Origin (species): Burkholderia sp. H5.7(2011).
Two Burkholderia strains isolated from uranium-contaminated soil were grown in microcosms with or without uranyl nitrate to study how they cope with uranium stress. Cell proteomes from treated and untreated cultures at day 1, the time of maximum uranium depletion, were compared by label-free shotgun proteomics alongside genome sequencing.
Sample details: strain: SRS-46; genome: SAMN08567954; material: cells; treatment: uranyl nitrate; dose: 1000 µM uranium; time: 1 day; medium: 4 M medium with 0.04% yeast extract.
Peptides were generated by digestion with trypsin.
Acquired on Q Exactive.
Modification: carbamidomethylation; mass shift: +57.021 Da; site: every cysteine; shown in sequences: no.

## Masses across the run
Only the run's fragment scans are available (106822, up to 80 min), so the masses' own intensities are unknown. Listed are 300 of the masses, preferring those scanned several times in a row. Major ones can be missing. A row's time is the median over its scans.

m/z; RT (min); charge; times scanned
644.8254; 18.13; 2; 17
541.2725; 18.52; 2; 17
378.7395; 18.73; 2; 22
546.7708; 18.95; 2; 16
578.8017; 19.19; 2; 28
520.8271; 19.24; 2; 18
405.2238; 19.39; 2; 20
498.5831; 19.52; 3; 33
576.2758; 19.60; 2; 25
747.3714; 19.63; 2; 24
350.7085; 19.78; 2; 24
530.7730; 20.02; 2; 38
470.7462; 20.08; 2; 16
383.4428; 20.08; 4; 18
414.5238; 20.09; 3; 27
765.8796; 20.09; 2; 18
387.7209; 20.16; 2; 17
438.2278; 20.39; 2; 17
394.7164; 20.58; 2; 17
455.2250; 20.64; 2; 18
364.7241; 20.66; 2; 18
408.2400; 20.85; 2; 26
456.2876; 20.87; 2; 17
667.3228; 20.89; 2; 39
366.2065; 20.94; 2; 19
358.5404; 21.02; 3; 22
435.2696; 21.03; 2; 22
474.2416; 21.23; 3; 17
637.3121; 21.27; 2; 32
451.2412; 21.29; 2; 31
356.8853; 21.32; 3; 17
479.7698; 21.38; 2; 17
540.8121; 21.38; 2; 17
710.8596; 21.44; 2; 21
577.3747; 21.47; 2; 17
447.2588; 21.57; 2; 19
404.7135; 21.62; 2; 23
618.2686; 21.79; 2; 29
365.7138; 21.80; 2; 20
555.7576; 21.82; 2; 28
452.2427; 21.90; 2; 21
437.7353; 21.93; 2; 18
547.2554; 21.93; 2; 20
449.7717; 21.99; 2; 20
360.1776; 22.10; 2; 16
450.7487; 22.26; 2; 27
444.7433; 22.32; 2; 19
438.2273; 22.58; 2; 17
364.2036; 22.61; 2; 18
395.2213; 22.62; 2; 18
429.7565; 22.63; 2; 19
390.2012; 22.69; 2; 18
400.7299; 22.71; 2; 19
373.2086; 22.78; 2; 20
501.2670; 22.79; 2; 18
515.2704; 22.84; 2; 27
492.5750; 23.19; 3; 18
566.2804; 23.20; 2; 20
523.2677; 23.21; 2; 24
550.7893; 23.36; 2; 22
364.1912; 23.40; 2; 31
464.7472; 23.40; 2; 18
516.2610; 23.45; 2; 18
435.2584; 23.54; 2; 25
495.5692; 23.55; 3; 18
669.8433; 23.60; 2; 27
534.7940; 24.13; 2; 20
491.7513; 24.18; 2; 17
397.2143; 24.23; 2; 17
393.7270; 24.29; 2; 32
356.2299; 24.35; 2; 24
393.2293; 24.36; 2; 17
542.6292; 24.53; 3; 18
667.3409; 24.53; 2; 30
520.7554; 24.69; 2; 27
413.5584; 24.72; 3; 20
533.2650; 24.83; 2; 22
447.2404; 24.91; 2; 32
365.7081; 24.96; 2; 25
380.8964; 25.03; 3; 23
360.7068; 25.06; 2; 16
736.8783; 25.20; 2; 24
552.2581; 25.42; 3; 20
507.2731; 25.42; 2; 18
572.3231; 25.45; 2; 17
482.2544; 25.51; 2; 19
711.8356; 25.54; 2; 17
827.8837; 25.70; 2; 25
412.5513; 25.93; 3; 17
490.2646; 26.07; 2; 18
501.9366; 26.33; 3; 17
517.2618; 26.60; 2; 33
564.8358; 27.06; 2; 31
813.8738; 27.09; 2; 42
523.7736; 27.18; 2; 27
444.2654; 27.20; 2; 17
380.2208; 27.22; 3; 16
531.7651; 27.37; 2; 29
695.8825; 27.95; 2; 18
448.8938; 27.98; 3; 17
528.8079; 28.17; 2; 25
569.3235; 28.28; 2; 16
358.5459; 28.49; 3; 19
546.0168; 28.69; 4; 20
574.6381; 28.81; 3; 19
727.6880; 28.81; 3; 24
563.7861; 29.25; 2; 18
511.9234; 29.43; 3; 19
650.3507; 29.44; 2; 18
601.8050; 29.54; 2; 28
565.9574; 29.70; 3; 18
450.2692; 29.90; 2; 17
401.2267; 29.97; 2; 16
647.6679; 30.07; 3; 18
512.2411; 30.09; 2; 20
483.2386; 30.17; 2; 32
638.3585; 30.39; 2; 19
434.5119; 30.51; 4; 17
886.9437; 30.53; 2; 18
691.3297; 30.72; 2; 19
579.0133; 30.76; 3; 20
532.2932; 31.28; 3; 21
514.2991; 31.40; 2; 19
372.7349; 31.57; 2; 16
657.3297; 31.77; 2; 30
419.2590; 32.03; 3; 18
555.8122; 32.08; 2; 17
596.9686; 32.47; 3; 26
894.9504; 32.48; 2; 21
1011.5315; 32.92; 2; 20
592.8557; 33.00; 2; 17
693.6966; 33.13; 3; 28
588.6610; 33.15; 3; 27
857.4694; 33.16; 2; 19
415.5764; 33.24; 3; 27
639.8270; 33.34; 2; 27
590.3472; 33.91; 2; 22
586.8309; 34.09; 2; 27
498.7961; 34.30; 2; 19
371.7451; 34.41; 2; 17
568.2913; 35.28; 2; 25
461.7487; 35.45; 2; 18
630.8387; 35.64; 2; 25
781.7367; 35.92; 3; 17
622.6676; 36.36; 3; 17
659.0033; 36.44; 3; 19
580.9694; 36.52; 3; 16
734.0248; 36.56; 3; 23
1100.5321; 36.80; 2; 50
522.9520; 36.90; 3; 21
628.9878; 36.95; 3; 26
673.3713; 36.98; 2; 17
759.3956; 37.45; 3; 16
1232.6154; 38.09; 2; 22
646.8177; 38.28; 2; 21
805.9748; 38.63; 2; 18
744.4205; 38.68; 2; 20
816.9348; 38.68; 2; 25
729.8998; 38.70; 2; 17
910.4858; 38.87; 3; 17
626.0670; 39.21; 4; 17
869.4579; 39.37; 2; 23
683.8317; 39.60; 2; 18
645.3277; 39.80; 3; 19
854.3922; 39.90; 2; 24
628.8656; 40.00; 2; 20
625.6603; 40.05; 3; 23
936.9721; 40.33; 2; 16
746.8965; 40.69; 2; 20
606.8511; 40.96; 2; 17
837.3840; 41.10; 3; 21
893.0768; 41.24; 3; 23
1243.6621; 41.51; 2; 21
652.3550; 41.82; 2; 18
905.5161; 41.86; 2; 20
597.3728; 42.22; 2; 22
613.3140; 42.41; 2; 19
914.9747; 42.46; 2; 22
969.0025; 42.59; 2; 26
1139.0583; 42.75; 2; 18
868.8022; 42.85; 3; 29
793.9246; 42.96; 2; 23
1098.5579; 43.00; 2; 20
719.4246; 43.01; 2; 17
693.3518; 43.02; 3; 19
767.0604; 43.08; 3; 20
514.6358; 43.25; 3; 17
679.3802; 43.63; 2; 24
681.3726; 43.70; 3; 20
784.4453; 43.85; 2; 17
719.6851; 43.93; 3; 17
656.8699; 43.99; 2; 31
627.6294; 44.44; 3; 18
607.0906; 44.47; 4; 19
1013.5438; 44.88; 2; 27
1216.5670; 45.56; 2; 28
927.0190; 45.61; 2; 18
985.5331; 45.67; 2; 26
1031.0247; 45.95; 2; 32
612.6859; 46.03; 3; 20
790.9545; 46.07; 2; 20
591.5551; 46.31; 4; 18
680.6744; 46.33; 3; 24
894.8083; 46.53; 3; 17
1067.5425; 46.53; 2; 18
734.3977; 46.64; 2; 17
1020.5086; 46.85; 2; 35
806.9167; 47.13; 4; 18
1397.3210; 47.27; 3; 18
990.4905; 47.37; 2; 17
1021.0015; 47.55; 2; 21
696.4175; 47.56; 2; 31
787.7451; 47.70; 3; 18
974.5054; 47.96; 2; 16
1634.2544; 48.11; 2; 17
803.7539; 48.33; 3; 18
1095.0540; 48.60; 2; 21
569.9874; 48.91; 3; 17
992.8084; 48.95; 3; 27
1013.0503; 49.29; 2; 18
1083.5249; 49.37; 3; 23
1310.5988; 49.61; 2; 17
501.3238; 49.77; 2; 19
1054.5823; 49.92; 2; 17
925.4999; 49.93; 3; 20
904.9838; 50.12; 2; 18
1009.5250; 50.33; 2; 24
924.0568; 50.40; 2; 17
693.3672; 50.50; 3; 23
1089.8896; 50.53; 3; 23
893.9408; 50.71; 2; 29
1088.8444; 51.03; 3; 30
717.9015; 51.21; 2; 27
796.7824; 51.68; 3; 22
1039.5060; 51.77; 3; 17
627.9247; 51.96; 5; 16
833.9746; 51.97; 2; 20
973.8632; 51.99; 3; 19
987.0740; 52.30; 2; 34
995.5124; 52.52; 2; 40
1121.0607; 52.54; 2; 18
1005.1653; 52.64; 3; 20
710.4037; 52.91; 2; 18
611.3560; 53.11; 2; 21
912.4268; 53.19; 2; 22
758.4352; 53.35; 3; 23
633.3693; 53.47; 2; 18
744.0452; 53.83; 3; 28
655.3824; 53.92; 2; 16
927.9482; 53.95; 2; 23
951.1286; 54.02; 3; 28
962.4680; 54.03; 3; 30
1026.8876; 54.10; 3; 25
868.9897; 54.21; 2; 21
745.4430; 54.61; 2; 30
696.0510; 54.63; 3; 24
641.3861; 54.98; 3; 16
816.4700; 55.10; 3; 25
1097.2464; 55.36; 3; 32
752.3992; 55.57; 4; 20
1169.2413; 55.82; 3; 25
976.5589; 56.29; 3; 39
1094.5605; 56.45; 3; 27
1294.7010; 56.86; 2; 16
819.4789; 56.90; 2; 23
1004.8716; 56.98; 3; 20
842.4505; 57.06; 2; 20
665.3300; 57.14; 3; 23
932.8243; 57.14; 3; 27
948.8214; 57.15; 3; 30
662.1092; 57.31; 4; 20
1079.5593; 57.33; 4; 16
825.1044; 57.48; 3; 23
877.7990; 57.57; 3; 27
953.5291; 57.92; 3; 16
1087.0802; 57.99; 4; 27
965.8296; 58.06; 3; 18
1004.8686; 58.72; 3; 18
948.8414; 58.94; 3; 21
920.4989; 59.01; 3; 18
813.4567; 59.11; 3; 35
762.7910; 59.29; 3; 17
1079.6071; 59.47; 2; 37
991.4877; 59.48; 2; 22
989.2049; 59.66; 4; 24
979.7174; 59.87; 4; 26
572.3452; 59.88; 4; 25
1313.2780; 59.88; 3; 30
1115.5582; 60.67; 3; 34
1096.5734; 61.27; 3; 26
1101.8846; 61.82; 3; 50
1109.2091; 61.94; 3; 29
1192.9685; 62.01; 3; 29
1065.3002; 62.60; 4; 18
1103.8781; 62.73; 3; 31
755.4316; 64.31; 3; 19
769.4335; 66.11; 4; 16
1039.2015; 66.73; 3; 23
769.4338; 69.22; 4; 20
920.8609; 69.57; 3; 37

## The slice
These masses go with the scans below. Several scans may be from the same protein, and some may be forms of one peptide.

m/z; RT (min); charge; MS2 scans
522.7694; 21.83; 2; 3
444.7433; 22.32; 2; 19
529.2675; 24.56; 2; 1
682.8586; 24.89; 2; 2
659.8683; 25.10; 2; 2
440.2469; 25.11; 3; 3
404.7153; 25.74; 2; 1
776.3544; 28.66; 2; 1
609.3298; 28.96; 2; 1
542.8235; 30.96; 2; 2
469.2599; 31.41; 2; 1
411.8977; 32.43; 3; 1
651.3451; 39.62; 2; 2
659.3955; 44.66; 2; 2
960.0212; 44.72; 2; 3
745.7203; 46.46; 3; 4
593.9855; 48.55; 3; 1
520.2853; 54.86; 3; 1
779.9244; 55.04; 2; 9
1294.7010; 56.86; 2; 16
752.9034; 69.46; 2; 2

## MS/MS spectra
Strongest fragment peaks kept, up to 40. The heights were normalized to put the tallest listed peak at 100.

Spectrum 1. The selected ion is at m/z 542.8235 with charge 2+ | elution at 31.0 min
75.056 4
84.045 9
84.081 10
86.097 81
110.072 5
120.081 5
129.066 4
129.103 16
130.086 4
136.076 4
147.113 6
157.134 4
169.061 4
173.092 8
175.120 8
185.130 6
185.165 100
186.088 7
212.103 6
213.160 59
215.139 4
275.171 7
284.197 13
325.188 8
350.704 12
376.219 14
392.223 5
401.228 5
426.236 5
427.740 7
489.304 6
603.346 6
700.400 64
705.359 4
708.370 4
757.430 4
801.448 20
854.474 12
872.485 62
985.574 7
Annotation: y1 +K (147.113), y3 +GA (275.171), y4 +T (376.219), y5 +L (489.304), y6 +N (603.346), y7 +P (700.400), y7²⁺ (350.704), y8 +T (801.448), y8²⁺ (401.228), y9 +A (872.485), y10 +L (985.574), b2 +VL (213.160), b3 +A (284.197), y1-H2O (129.103), y1-NH3 (130.086), y8-H2O²⁺ (392.223), y9-H2O (854.474), y9-H2O²⁺ (427.740), a2 (185.165), internal GA (129.066), internal LA-CO (157.134), internal AT (173.092), internal LA (185.130), internal PN (212.103), internal LT (215.139), internal PNL (325.188), internal TPNL (426.236), Imm-K-NH3 (84.081), Imm-L/I (86.097)
Call: VLATPNLTGAK
ID confidence: 99%
Source protein: Glycine/betaine ABC transporter substrate-binding protein (WJ35_27705, A0A1B4LNI1, Burkholderia ubonensis)

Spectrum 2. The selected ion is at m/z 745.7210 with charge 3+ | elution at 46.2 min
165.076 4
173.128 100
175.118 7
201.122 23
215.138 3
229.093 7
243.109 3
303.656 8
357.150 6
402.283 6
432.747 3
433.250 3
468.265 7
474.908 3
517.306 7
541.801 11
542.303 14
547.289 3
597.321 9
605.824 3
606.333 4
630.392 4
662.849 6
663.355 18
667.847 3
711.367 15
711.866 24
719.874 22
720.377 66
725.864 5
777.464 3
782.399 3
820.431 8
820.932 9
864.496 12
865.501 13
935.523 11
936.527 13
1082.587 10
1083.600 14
Annotation: none made
Call: unassigned

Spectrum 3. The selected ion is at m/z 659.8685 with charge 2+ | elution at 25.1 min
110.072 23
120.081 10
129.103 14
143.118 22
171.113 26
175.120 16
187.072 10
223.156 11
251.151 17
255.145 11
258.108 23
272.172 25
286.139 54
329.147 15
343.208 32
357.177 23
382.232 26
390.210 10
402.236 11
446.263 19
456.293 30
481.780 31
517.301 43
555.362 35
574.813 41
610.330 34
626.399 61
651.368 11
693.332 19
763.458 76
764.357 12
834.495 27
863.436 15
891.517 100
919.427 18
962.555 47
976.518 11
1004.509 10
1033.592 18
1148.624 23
Annotation: y1 +R (175.120), y2 +P (272.172), y3 +A (343.208), y4 +I (456.293), y5 +V (555.362), y6 +A (626.399), y7 +H (763.458), y7²⁺ (382.232), y8 +A (834.495), y9 +G (891.517), y9²⁺ (446.263), y10 +A (962.555), y10²⁺ (481.780), y11 +A (1033.592), y11²⁺ (517.301), y12 +D (1148.624), y12²⁺ (574.813), y13²⁺ +A (610.330), b2 +VA (171.113), b3 +D (286.139), b4 +A (357.177), b8 (693.332), b10 +AV (863.436), b11 +I (976.518), y2-NH3 (255.145), a2 (143.118), internal AD (187.072), internal ADA (258.108), internal ADAA (329.147), Imm-H (110.072)
Call: VADAAGAHAVIAPR
ID confidence: 99%
Source protein: 23S rRNA (guanosine-2'-O-)-methyltransferase RlmB (rlmB, A0A1B4LB64, Burkholderia ubonensis)

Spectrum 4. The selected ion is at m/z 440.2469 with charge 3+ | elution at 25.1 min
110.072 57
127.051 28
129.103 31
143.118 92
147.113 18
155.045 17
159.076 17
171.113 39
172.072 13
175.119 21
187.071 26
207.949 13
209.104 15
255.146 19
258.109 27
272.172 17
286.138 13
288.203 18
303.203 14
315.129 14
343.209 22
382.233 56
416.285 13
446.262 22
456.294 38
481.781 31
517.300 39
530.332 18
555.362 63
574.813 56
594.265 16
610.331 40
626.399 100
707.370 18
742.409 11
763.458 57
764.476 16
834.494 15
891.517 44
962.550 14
The same neutral mass as scan 3, at another charge and at about the same time. The peaks in common include that scan's y8, y9, y9²⁺, y10, y10²⁺, y11²⁺, y12²⁺ and y13²⁺.
Annotation: y1 +R (175.119), y2 +P (272.172), y3 +A (343.209), y4 +I (456.294), y5 +V (555.362), y6 +A (626.399), y7 +H (763.458), y7²⁺ (382.233), y8 +A (834.494), y9 +G (891.517), y9²⁺ (446.262), y10 +A (962.550), y10²⁺ (481.781), y11²⁺ +A (517.300), y12²⁺ +D (574.813), y13²⁺ +A (610.331), b2 +VA (171.113), b3 +D (286.138), y2-NH3 (255.146), a2 (143.118), internal AD-CO (159.076), internal AD (187.071), internal AH (209.104), internal ADA (258.109), internal DAAG (315.129), Imm-H (110.072)
Call: VADAAGAHAVIAPR
ID confidence: 99%
Source protein: 23S rRNA (guanosine-2'-O-)-methyltransferase RlmB (rlmB, A0A1B4LB64, Burkholderia ubonensis)

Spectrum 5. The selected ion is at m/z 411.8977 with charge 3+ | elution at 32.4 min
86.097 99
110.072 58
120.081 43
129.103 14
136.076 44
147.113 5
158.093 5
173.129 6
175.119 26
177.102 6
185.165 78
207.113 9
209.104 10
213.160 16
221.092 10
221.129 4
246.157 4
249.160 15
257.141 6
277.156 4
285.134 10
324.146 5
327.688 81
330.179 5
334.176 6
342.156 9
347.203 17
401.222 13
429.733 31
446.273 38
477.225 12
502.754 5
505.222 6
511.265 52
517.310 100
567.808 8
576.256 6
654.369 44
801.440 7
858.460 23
Annotation: y1 +R (175.119), y2 +A (246.157), y3 +T (347.203), y4 +V (446.273), y5 +A (517.310), y6 +H (654.369), y6²⁺ (327.688), y7 +F (801.440), y7²⁺ (401.222), y8 +G (858.460), y8²⁺ (429.733), y9²⁺ +Y (511.265), y10²⁺ +L (567.808), b2 +VL (213.160), y1-NH3 (158.093), y3-NH3 (330.179), y9-NH3²⁺ (502.754), a2 (185.165), internal HA (209.104), internal YG (221.092), internal LY-CO (249.160), internal FH-CO (257.141), internal LY (277.156), internal FH (285.134), internal LYG (334.176), internal GFH (342.156), internal YGFH (505.222), Imm-L/I (86.097), Imm-H (110.072), Imm-F (120.081), Imm-Y (136.076)
Call: VLYGFHAVTAR
ID confidence: 99%
Source protein: 23S rRNA (guanosine-2'-O-)-methyltransferase RlmB (rlmB, A0A1B4LB64, Burkholderia ubonensis)

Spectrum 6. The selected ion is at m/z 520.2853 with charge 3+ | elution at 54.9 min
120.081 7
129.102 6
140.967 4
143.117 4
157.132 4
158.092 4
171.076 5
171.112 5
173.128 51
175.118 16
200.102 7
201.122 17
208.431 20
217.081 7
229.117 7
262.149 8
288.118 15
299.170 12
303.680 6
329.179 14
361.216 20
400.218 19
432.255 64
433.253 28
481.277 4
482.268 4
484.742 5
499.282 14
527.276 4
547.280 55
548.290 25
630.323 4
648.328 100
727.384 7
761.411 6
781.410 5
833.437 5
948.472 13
Annotation: y1 +R (175.118), y2 +S (262.149), y3 +V (361.216), y4 +A (432.255), y5 +D (547.280), y6 +T (648.328), y7 +I (761.411), b2 +TV (201.122), b3 +Q (329.179), b4 +A (400.218), b5 +V (499.282), y1-NH3 (158.092), y6-H2O (630.323), b5-H2O (481.277), b8-NH3 (781.410), a2 (173.128), internal AV-CO (143.117), internal AV (171.112), internal QA (200.102), internal TD (217.081), internal LD (229.117), internal TDA (288.118), internal VQA (299.170)
Call: TVQAVLDAITDAVSR
ID confidence: 99%
Source protein: DNA-binding protein (WJ35_18650, A0A1B4LIL7, Burkholderia ubonensis)

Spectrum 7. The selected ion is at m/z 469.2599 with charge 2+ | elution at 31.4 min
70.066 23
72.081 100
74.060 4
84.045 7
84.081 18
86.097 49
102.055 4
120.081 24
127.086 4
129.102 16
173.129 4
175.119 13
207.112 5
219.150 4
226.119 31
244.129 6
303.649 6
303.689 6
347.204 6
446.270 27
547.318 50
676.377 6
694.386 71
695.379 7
Annotation: y1 +R (175.119), y3 +TA (347.204), y4 +V (446.270), y5 +T (547.318), y6 +F (694.386), b3 +GSV (244.129), y6-H2O (676.377), b3-H2O (226.119), Imm-V (72.081), Imm-T (74.060), Imm-F (120.081)
Call: GSVFTVTAR
ID confidence: 95%
Source protein: histidine kinase (WI38_00445, A0A102L1E6, Burkholderia ubonensis)

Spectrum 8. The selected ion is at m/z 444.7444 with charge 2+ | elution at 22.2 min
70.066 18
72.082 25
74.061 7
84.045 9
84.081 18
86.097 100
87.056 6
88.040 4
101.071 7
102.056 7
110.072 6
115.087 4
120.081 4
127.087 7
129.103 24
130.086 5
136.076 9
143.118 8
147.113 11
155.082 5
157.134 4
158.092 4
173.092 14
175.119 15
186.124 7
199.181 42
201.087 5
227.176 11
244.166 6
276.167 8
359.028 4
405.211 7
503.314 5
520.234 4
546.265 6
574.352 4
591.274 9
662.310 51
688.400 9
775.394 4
Annotation: y1 +R (175.119), y2 +T (276.167), y3 +E (405.211), y4 +D (520.234), y5 +A (591.274), y6 +A (662.310), y7 +I (775.394), b2 +LI (227.176), y1-NH3 (158.092), a2 (199.181), Imm-T (74.061), Imm-E-H2O (84.045), Imm-L/I (86.097), Imm-D (88.040), Imm-E (102.056)
Call: LIAADETR
ID confidence: 99%
Source protein: 23S rRNA (guanosine-2'-O-)-methyltransferase RlmB (rlmB, A0A1B4LB64, Burkholderia ubonensis)

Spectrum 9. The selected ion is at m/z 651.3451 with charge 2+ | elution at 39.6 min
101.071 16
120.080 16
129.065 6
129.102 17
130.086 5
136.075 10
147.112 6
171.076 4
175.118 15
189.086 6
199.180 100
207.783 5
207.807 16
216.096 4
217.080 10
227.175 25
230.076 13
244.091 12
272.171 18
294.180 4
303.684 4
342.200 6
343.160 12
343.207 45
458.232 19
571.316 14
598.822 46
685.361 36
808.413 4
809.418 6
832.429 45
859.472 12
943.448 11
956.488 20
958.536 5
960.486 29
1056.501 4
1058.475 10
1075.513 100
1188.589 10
Annotation: y1 +R (175.118), y2 +P (272.171), y3 +A (343.207), y4 +D (458.232), y5 +L (571.316), y6 +N (685.361), y7 +F (832.429), y8 +Q (960.486), y9 +D (1075.513), y10 +I (1188.589), b2 +II (227.175), b3 +D (342.200), y9-NH3 (1058.475), a2 (199.180), internal DQ-CO (216.096), internal DQ (244.091), internal NLD (343.160), Imm-Q (101.071), Imm-F (120.080)
Call: IIDQFNLDAPR
ID confidence: 99%
Source protein: histidine kinase (WI38_00445, A0A102L1E6, Burkholderia ubonensis)

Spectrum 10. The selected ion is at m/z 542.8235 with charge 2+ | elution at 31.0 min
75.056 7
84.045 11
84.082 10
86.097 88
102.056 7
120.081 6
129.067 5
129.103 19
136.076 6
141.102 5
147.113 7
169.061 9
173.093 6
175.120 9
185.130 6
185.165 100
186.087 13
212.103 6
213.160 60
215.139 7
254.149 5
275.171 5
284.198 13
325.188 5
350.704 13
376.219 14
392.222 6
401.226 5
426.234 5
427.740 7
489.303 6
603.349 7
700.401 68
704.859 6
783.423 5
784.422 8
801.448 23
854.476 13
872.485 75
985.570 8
The same precursor as scan 1 and at about the same time. Recurring here: scan 1's y5, y6, y7, y7²⁺, y8, y8²⁺, y9 and y10.
Annotation: y1 +K (147.113), y3 +GA (275.171), y4 +T (376.219), y5 +L (489.303), y6 +N (603.349), y7 +P (700.401), y7²⁺ (350.704), y8 +T (801.448), y8²⁺ (401.226), y9 +A (872.485), y10 +L (985.570), b2 +VL (213.160), b3 +A (284.198), y1-H2O (129.103), y8-NH3 (784.422), y8-H2O²⁺ (392.222), y9-H2O (854.476), y9-H2O²⁺ (427.740), a2 (185.165), internal GA (129.067), internal AT (173.093), internal LA (185.130), internal PN (212.103), internal LT (215.139), internal PNL (325.188), internal TPNL (426.234), Imm-K-NH3 (84.082), Imm-L/I (86.097)
Call: VLATPNLTGAK
ID confidence: 99%
Source protein: Glycine/betaine ABC transporter substrate-binding protein (WJ35_27705, A0A1B4LNI1, Burkholderia ubonensis)

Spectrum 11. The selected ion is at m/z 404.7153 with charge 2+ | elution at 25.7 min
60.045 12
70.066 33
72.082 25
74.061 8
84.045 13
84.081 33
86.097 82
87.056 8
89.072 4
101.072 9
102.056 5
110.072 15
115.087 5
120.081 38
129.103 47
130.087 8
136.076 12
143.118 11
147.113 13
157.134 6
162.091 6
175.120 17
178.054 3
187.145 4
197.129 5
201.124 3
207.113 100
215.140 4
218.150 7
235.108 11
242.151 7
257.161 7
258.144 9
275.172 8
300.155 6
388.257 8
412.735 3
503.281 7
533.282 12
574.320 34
Annotation: y1 +K (147.113), y2 +Q (275.172), y3 +I (388.257), y4 +D (503.281), y5 +A (574.320), b2 +SF (235.108), y1-H2O (129.103), y1-NH3 (130.087), y2-H2O (257.161), y2-NH3 (258.144), a1 (60.045), a2 (207.113), internal IQ (242.151), internal ADI (300.155), Imm-Q-NH3 (84.045), Imm-K-NH3 (84.081), Imm-L/I (86.097), Imm-Q (101.072), Imm-F (120.081)
Call: SFADIQK
ID confidence: 98%
Source protein: Glycine/betaine ABC transporter substrate-binding protein (WJ35_27705, A0A1B4LNI1, Burkholderia ubonensis)

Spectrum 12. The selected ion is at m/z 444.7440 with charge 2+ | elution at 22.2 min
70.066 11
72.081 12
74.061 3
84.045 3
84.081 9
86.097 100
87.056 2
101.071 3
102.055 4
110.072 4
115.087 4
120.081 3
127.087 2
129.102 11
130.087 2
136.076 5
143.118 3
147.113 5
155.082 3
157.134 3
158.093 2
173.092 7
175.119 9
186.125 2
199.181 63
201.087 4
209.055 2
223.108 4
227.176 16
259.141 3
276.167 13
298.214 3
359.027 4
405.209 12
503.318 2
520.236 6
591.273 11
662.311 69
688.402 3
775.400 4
Same precursor as scan 8 and at about the same time. The peaks in common include scan 8's b2, y1, y2, y3, y4, y5, y6 and y7.
Annotation: y1 +R (175.119), y2 +T (276.167), y3 +E (405.209), y4 +D (520.236), y5 +A (591.273), y6 +A (662.311), y7 +I (775.400), b2 +LI (227.176), b3 +A (298.214), y1-NH3 (158.093), y2-NH3 (259.141), a2 (199.181), Imm-T (74.061), Imm-E-H2O (84.045), Imm-L/I (86.097), Imm-E (102.055)
Call: LIAADETR
ID confidence: 99%
Source protein: 23S rRNA (guanosine-2'-O-)-methyltransferase RlmB (rlmB, A0A1B4LB64, Burkholderia ubonensis)

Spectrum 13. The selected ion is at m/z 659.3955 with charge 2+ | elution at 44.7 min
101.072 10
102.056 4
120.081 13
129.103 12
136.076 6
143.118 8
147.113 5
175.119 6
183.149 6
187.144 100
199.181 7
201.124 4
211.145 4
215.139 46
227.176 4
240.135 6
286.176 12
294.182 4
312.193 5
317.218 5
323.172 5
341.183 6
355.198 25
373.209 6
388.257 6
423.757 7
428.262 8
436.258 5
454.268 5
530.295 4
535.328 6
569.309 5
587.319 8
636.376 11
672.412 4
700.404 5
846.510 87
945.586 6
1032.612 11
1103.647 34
Annotation: y1 +K (147.113), y3 +GI (317.218), y4 +A (388.257), y5 +F (535.328), y6 +T (636.376), y8 +PI (846.510), y8²⁺ (423.757), y9 +V (945.586), y10 +S (1032.612), y11 +A (1103.647), b2 +TI (215.139), b3 +A (286.176), b4 +S (373.209), y1-H2O (129.103), b4-H2O (355.198), b5-H2O (454.268), a2 (187.144), internal PI-CO (183.149), internal PI (211.145), internal PIT-H2O (294.182), internal PIT (312.193), internal PITFA (530.295), internal PITFAG (587.319), Imm-F (120.081)
Call: TIASVPITFAGIK
ID confidence: 99%
Source protein: Glycine/betaine ABC transporter substrate-binding protein (WJ35_27705, A0A1B4LNI1, Burkholderia ubonensis)

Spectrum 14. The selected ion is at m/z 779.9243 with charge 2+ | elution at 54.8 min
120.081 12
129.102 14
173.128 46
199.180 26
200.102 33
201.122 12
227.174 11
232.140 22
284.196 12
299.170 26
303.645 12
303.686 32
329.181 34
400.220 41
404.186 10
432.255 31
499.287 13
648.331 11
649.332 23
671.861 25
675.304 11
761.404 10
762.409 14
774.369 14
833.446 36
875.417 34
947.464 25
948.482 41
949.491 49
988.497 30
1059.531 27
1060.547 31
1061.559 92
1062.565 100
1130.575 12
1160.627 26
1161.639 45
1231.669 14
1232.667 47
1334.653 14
Same neutral mass as scan 6, in a different charge state and at about the same time. The peaks in common include scan 6's b2, b3, b4, b5, y4, y6 and y7.
Annotation: y4 (432.255), y6 +TD (648.331), y7 +I (761.404), y9 +DA (947.464), y10 +L (1060.547), b2 +TV (201.122), b3 +Q (329.181), b4 +A (400.220), b5 +V (499.287), a2 (173.128), internal AVL (284.196), internal VQA (299.170)
Call: TVQAVLDAITDAVSR
ID confidence: 99%
Source protein: DNA-binding protein (WJ35_18650, A0A1B4LIL7, Burkholderia ubonensis)

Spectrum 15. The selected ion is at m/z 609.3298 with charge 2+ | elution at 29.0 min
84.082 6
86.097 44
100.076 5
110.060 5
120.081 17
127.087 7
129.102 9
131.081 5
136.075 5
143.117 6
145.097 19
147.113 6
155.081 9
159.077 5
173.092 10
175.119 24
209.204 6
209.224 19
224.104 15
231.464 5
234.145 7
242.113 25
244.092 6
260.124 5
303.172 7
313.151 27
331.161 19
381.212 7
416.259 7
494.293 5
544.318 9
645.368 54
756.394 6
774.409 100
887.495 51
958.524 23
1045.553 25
Annotation: y1 +R (175.119), y2 +Q (303.172), y3 +L (416.259), y4 +Q (544.318), y5 +T (645.368), y6 +E (774.409), y7 +I (887.495), y8 +A (958.524), y9 +S (1045.553), b2 +AT (173.092), b3 +S (260.124), b4 +A (331.161), y6-H2O (756.394), b2-H2O (155.081), b3-H2O (242.113), b4-H2O (313.151), a2 (145.097), internal SA-CO (131.081), internal SA (159.077), Imm-L/I (86.097)
Call: ATSAIETQLQR
ID confidence: 99%
Source protein: histidine kinase (WI38_00445, A0A102L1E6, Burkholderia ubonensis)

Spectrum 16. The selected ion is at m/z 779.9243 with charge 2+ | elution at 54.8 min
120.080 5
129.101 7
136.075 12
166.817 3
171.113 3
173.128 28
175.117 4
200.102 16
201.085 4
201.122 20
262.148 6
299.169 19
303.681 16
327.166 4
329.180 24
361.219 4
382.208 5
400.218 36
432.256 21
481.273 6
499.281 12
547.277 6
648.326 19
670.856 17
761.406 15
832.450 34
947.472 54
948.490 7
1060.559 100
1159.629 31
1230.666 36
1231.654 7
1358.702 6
The same precursor as scan 14 and at about the same time. The peaks in common include that scan's b3, b4, b5, y4, y6, y7, y9 and y10.
Annotation: y1 +R (175.117), y2 +S (262.148), y3 +V (361.219), y4 +A (432.256), y5 +D (547.277), y6 +T (648.326), y7 +I (761.406), y8 +A (832.450), y9 +D (947.472), y10 +L (1060.559), y11 +V (1159.629), y12 +A (1230.666), y13 +Q (1358.702), b2 +TV (201.122), b3 +Q (329.180), b4 +A (400.218), b5 +V (499.281), y13-H2O²⁺ (670.856), b4-H2O (382.208), b5-H2O (481.273), a2 (173.128), internal AV (171.113), internal QA (200.102), internal VQA (299.169)
Call: TVQAVLDAITDAVSR
ID confidence: 99%
Source protein: DNA-binding protein (WJ35_18650, A0A1B4LIL7, Burkholderia ubonensis)

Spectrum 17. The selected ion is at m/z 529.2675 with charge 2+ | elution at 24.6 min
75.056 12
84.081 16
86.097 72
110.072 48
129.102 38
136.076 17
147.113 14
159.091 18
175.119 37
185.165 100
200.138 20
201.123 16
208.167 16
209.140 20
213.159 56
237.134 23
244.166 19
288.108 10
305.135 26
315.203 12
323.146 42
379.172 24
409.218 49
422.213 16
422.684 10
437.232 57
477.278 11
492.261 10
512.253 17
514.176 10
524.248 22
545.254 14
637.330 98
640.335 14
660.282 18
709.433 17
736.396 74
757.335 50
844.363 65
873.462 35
Annotation: y1 +K (147.113), y2 +P (244.166), y3 +A (315.203), y5 +DD (545.254), y6 +D (660.282), y7 +P (757.335), y7²⁺ (379.172), y8 +S (844.363), y8²⁺ (422.684), b2 +VL (213.159), y1-H2O (129.102), a2 (185.165), internal PDDDA (514.176), Imm-K-NH3 (84.081), Imm-L/I (86.097)
Call: VLSPDDDAPK at M+1
ID confidence: 99%
Source protein: Pseudouridine synthase (C5615_30825, A0A2S8IBN5, Burkholderia cepacia)

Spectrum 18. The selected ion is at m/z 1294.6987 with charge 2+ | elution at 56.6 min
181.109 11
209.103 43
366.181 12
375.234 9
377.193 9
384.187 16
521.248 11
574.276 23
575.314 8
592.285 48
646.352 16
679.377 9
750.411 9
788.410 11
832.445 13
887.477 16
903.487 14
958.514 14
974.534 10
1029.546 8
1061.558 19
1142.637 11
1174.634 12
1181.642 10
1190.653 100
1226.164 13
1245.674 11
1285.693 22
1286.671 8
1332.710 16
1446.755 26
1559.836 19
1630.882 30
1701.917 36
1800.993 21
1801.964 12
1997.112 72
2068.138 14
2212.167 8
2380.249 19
Annotation: y3 +SVR(+14.02) (375.234), y5 +AE (575.314), y6 +A (646.352), y26²⁺ (1190.653), y27²⁺ +A (1226.164), b2 +HA (209.103), b4 +PA (377.193), y26-H2O²⁺ (1181.642), a2 (181.109), precursor-H2O²⁺ (1285.693)
Call: HAPAGTAPVVAALNTALSAASAAAESVR(+14.02)
ID confidence: 25%
Alternatives: HAPAGTAPVVAALNTALSAASAAAE(+14.02)SVR 10%; other 65%
The peaks do not settle the modification site.
Source protein: Phasin (WT26_18335, A0A1B4PV64, Burkholderia cepacia), if the peptide is right

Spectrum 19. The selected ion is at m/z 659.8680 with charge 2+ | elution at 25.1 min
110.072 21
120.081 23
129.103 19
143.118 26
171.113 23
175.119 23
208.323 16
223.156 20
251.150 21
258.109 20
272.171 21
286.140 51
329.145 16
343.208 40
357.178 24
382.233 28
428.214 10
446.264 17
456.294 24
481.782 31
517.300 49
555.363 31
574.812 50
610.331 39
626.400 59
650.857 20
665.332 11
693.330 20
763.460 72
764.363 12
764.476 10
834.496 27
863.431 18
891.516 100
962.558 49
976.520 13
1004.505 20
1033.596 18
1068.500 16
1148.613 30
Same precursor as scan 3 and at about the same time. The peaks in common include scan 3's y9²⁺, y10, y10²⁺, y11, y11²⁺, y12, y12²⁺ and y13²⁺.
Annotation: y1 +R (175.119), y2 +P (272.171), y3 +A (343.208), y4 +I (456.294), y5 +V (555.363), y6 +A (626.400), y7 +H (763.460), y7²⁺ (382.233), y8 +A (834.496), y9 +G (891.516), y9²⁺ (446.264), y10 +A (962.558), y10²⁺ (481.782), y11 +A (1033.596), y11²⁺ (517.300), y12 +D (1148.613), y12²⁺ (574.812), y13²⁺ +A (610.331), b2 +VA (171.113), b3 +D (286.140), b4 +A (357.178), b5 +A (428.214), b8 +GAH (693.330), b9 +A (764.363), b10 +V (863.431), b11 +I (976.520), a2 (143.118), precursor-H2O²⁺ (650.857), internal ADA (258.109), internal ADAA (329.145), Imm-H (110.072)
Call: VADAAGAHAVIAPR
ID confidence: 99%
Source protein: 23S rRNA (guanosine-2'-O-)-methyltransferase RlmB (rlmB, A0A1B4LB64, Burkholderia ubonensis)

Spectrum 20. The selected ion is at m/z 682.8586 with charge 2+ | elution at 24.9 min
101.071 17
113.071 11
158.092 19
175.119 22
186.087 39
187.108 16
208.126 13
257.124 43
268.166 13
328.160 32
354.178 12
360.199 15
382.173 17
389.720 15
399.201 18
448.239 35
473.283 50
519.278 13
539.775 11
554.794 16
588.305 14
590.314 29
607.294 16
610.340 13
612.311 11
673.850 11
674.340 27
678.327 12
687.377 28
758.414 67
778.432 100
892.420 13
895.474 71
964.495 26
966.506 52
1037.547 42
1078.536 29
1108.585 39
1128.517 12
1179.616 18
Annotation: y1 +R (175.119), y3 +GQ (360.199), y4 +I (473.283), y5 +H (610.340), y7 +PA (778.432), y7²⁺ (389.720), y9 +GE (964.495), y10 +N (1078.536), y10²⁺ (539.775), b2 +VS (187.108), y1-NH3 (158.092), b3-H2O (268.166), precursor-NH3²⁺ (673.850), Imm-Q (101.071)
Call: VSVNGEPAHIGQR at M+1
ID confidence: 99%
Source protein: Pseudouridine synthase (C5615_30825, A0A2S8IBN5, Burkholderia cepacia)

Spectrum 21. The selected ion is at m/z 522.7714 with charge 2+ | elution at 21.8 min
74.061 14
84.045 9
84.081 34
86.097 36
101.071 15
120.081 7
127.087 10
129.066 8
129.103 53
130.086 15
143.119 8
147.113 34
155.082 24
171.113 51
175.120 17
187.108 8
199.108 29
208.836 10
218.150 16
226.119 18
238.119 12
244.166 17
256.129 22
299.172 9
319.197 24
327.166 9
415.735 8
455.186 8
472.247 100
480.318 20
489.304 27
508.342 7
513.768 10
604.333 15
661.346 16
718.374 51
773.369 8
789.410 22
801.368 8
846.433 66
Annotation: y1 +K (147.113), y2 +A (218.150), y3 +T (319.197), y5 +GI (489.304), y6 +D (604.333), y7 +G (661.346), y8 +G (718.374), y9 +A (789.410), y10 +G (846.433), y11²⁺ +P (472.247), b2 +TP (199.108), b3 +G (256.129), b4 +A (327.166), y1-H2O (129.103), y1-NH3 (130.086), b3-H2O (238.119), a1 (74.061), a2 (171.113), a4 (299.172), precursor-H2O²⁺ (513.768), internal GA-CO (101.071), internal PG-CO (127.087), internal GA (129.066), internal PG (155.082), internal PGA (226.119), internal PGAGGD (455.186), Imm-K-NH3 (84.081), Imm-L/I (86.097)
Call: TPGAGGDGITAK
ID confidence: 99%
Source protein: NAD-dependent epimerase/dehydratase family protein (DF015_05660, A0AB74DC27, Burkholderia ubonensis)

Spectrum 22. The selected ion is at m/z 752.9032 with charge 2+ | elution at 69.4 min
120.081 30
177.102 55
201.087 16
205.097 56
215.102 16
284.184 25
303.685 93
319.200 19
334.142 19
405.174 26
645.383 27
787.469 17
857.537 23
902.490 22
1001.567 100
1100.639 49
Annotation: y3 +ATK (319.200), y7 (787.469), y8 +D (902.490), y9 +V (1001.567), y10 +V (1100.639), b2 +GF (205.097), b3 +E (334.142), b4 +A (405.174), a2 (177.102), internal EA (201.087), internal VD (215.102), Imm-F (120.081)
Call: GFEAVVDLNLQATK
ID confidence: 99%
Source protein: Phasin (WT26_18335, A0A1B4PV64, Burkholderia cepacia)

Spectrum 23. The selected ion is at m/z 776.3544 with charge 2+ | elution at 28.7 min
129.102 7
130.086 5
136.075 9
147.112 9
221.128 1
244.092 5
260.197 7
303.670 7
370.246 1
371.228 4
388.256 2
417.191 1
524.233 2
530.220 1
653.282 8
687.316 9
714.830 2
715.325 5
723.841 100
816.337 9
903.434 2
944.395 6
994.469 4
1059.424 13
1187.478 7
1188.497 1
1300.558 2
Annotation: none made
Call: none found

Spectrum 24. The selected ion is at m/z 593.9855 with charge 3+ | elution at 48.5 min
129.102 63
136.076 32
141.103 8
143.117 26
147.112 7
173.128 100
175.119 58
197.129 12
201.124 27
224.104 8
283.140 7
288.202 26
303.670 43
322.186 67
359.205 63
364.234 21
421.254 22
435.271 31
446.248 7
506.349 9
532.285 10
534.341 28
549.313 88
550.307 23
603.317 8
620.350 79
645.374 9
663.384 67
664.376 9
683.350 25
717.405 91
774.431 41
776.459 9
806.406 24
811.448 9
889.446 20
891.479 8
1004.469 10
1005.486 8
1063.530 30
Annotation: y1 +R (175.119), y2 +L (288.202), y3 +F (435.271), y4 +N (549.313), y5 +A (620.350), y6 +P (717.405), y6²⁺ (359.205), y7 +G (774.431), y8 +D (889.446), y9 +D (1004.469), b3 +LLH (364.234), b4 +G (421.254), b6 +VE(+14.02) (663.384), b7 +L (776.459), b8 +D (891.479), b8²⁺ (446.248), b10 +DG (1063.530), b10²⁺ (532.285), y5-NH3 (603.317), b6-H2O (645.374), internal PAN (283.140)
Call: LLHGVE(+14.02)LDDGPANFLR
ID confidence: 60%
Alternatives: other 40%
Source protein: Pseudouridine synthase (C5615_30825, A0A2S8IBN5, Burkholderia cepacia), if the peptide is right

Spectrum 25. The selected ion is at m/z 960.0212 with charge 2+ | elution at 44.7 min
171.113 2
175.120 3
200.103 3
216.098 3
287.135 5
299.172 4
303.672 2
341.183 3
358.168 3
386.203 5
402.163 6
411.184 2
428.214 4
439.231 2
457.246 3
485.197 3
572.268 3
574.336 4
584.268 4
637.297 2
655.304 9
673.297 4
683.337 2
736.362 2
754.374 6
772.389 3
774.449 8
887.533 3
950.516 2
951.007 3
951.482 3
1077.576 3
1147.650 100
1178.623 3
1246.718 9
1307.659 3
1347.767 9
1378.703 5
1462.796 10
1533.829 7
Annotation: y1 +R (175.120), y5 (574.336), y7 +TV (774.449), y8 +I (887.533), y10 +PY (1147.650), y11 +V (1246.718), y12 +T (1347.767), y13 +D (1462.796), y14 +A (1533.829), b2 +VA (171.113), b5 +SGA (386.203), b6 +A (457.246), b7 +D (572.268), b9 +TV (772.389), b6-H2O (439.231), b8-H2O (655.304), b9-H2O (754.374), precursor-H2O²⁺ (951.007), internal TN (216.098), internal ASGA (287.135)
Call: VASGAADTVPYITVTNLAR
ID confidence: 99%
Source protein: 23S rRNA (guanosine-2'-O-)-methyltransferase RlmB (rlmB, A0A1B4LB64, Burkholderia ubonensis)
Apparently also in the isolation window: QAVEIAETNFNAAAAVATK (2+, m/z 960.00): b2 (200.103), b3 (299.172), b4 (428.214), y11 (1077.576), y12 (1178.623), y13 (1307.659), y14 (1378.703)

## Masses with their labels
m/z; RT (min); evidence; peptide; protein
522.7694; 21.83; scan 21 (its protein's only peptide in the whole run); TPGAGGDGITAK; NAD-dependent epimerase/dehydratase family protein (A0AB74DC27) (rests on one peptide)
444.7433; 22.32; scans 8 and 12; LIAADETR; rlmB
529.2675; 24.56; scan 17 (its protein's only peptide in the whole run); VLSPDDDAPK at M+1; Pseudouridine synthase (A0A2S8IBN5) (rests on one peptide)
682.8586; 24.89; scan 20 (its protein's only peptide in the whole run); VSVNGEPAHIGQR at M+1; Pseudouridine synthase (A0A2S8IBN5) (rests on one peptide)
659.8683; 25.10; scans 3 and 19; VADAAGAHAVIAPR; rlmB
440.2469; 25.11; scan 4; VADAAGAHAVIAPR; rlmB
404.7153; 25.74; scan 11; SFADIQK; Glycine/betaine ABC transporter substrate-binding protein (A0A1B4LNI1)
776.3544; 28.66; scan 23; no label; -
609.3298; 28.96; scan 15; ATSAIETQLQR; histidine kinase (A0A102L1E6)
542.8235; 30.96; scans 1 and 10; VLATPNLTGAK; Glycine/betaine ABC transporter substrate-binding protein (A0A1B4LNI1)
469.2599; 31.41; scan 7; GSVFTVTAR; histidine kinase (A0A102L1E6)
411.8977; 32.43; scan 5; VLYGFHAVTAR; rlmB
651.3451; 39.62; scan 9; IIDQFNLDAPR; histidine kinase (A0A102L1E6)
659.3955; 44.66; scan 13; TIASVPITFAGIK; Glycine/betaine ABC transporter substrate-binding protein (A0A1B4LNI1)
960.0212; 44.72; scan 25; VASGAADTVPYITVTNLAR; rlmB
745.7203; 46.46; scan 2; no label; -
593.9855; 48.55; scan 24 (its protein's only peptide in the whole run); LLHGVE(+14.02)LDDGPANFLR (uncertain); Pseudouridine synthase (A0A2S8IBN5), if the peptide is right (rests on one peptide)
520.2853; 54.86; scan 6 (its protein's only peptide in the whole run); TVQAVLDAITDAVSR; DNA-binding protein (A0A1B4LIL7) (rests on one peptide)
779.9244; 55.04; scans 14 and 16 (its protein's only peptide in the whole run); TVQAVLDAITDAVSR; DNA-binding protein (A0A1B4LIL7) (rests on one peptide)
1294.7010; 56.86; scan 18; HAPAGTAPVVAALNTALSAASAAAESVR(+14.02) (only a guess); Phasin (A0A1B4PV64), if the peptide is right
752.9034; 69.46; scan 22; GFEAVVDLNLQATK; Phasin (A0A1B4PV64)

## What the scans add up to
- Scans 1, 10, 11 and 13: 3 peptides of Glycine/betaine ABC transporter substrate-binding protein (WJ35_27705, A0A1B4LNI1, Burkholderia ubonensis). These scans cover residues 65-77, 107-117 and 133-139 of its 317 residues.
- Scans 3, 4, 5, 8, 12, 19 and 25: 4 peptides of 23S rRNA (guanosine-2'-O-)-methyltransferase RlmB (rlmB, A0A1B4LB64, Burkholderia ubonensis). These scans cover residues 6-16, 52-59, 116-129 and 142-160 of its 247 residues.
- Scans 7, 9 and 15: 3 peptides of histidine kinase (WI38_00445, A0A102L1E6, Burkholderia ubonensis). These scans cover residues 79-89, 774-782 and 1146-1156 of its 1236 residues.
- Scans 17 and 20: 2 peptides of Pseudouridine synthase (C5615_30825, A0A2S8IBN5, Burkholderia cepacia). These scans cover residues 184-193 and 218-230 of its 595 residues. Scan 24 may belong here too.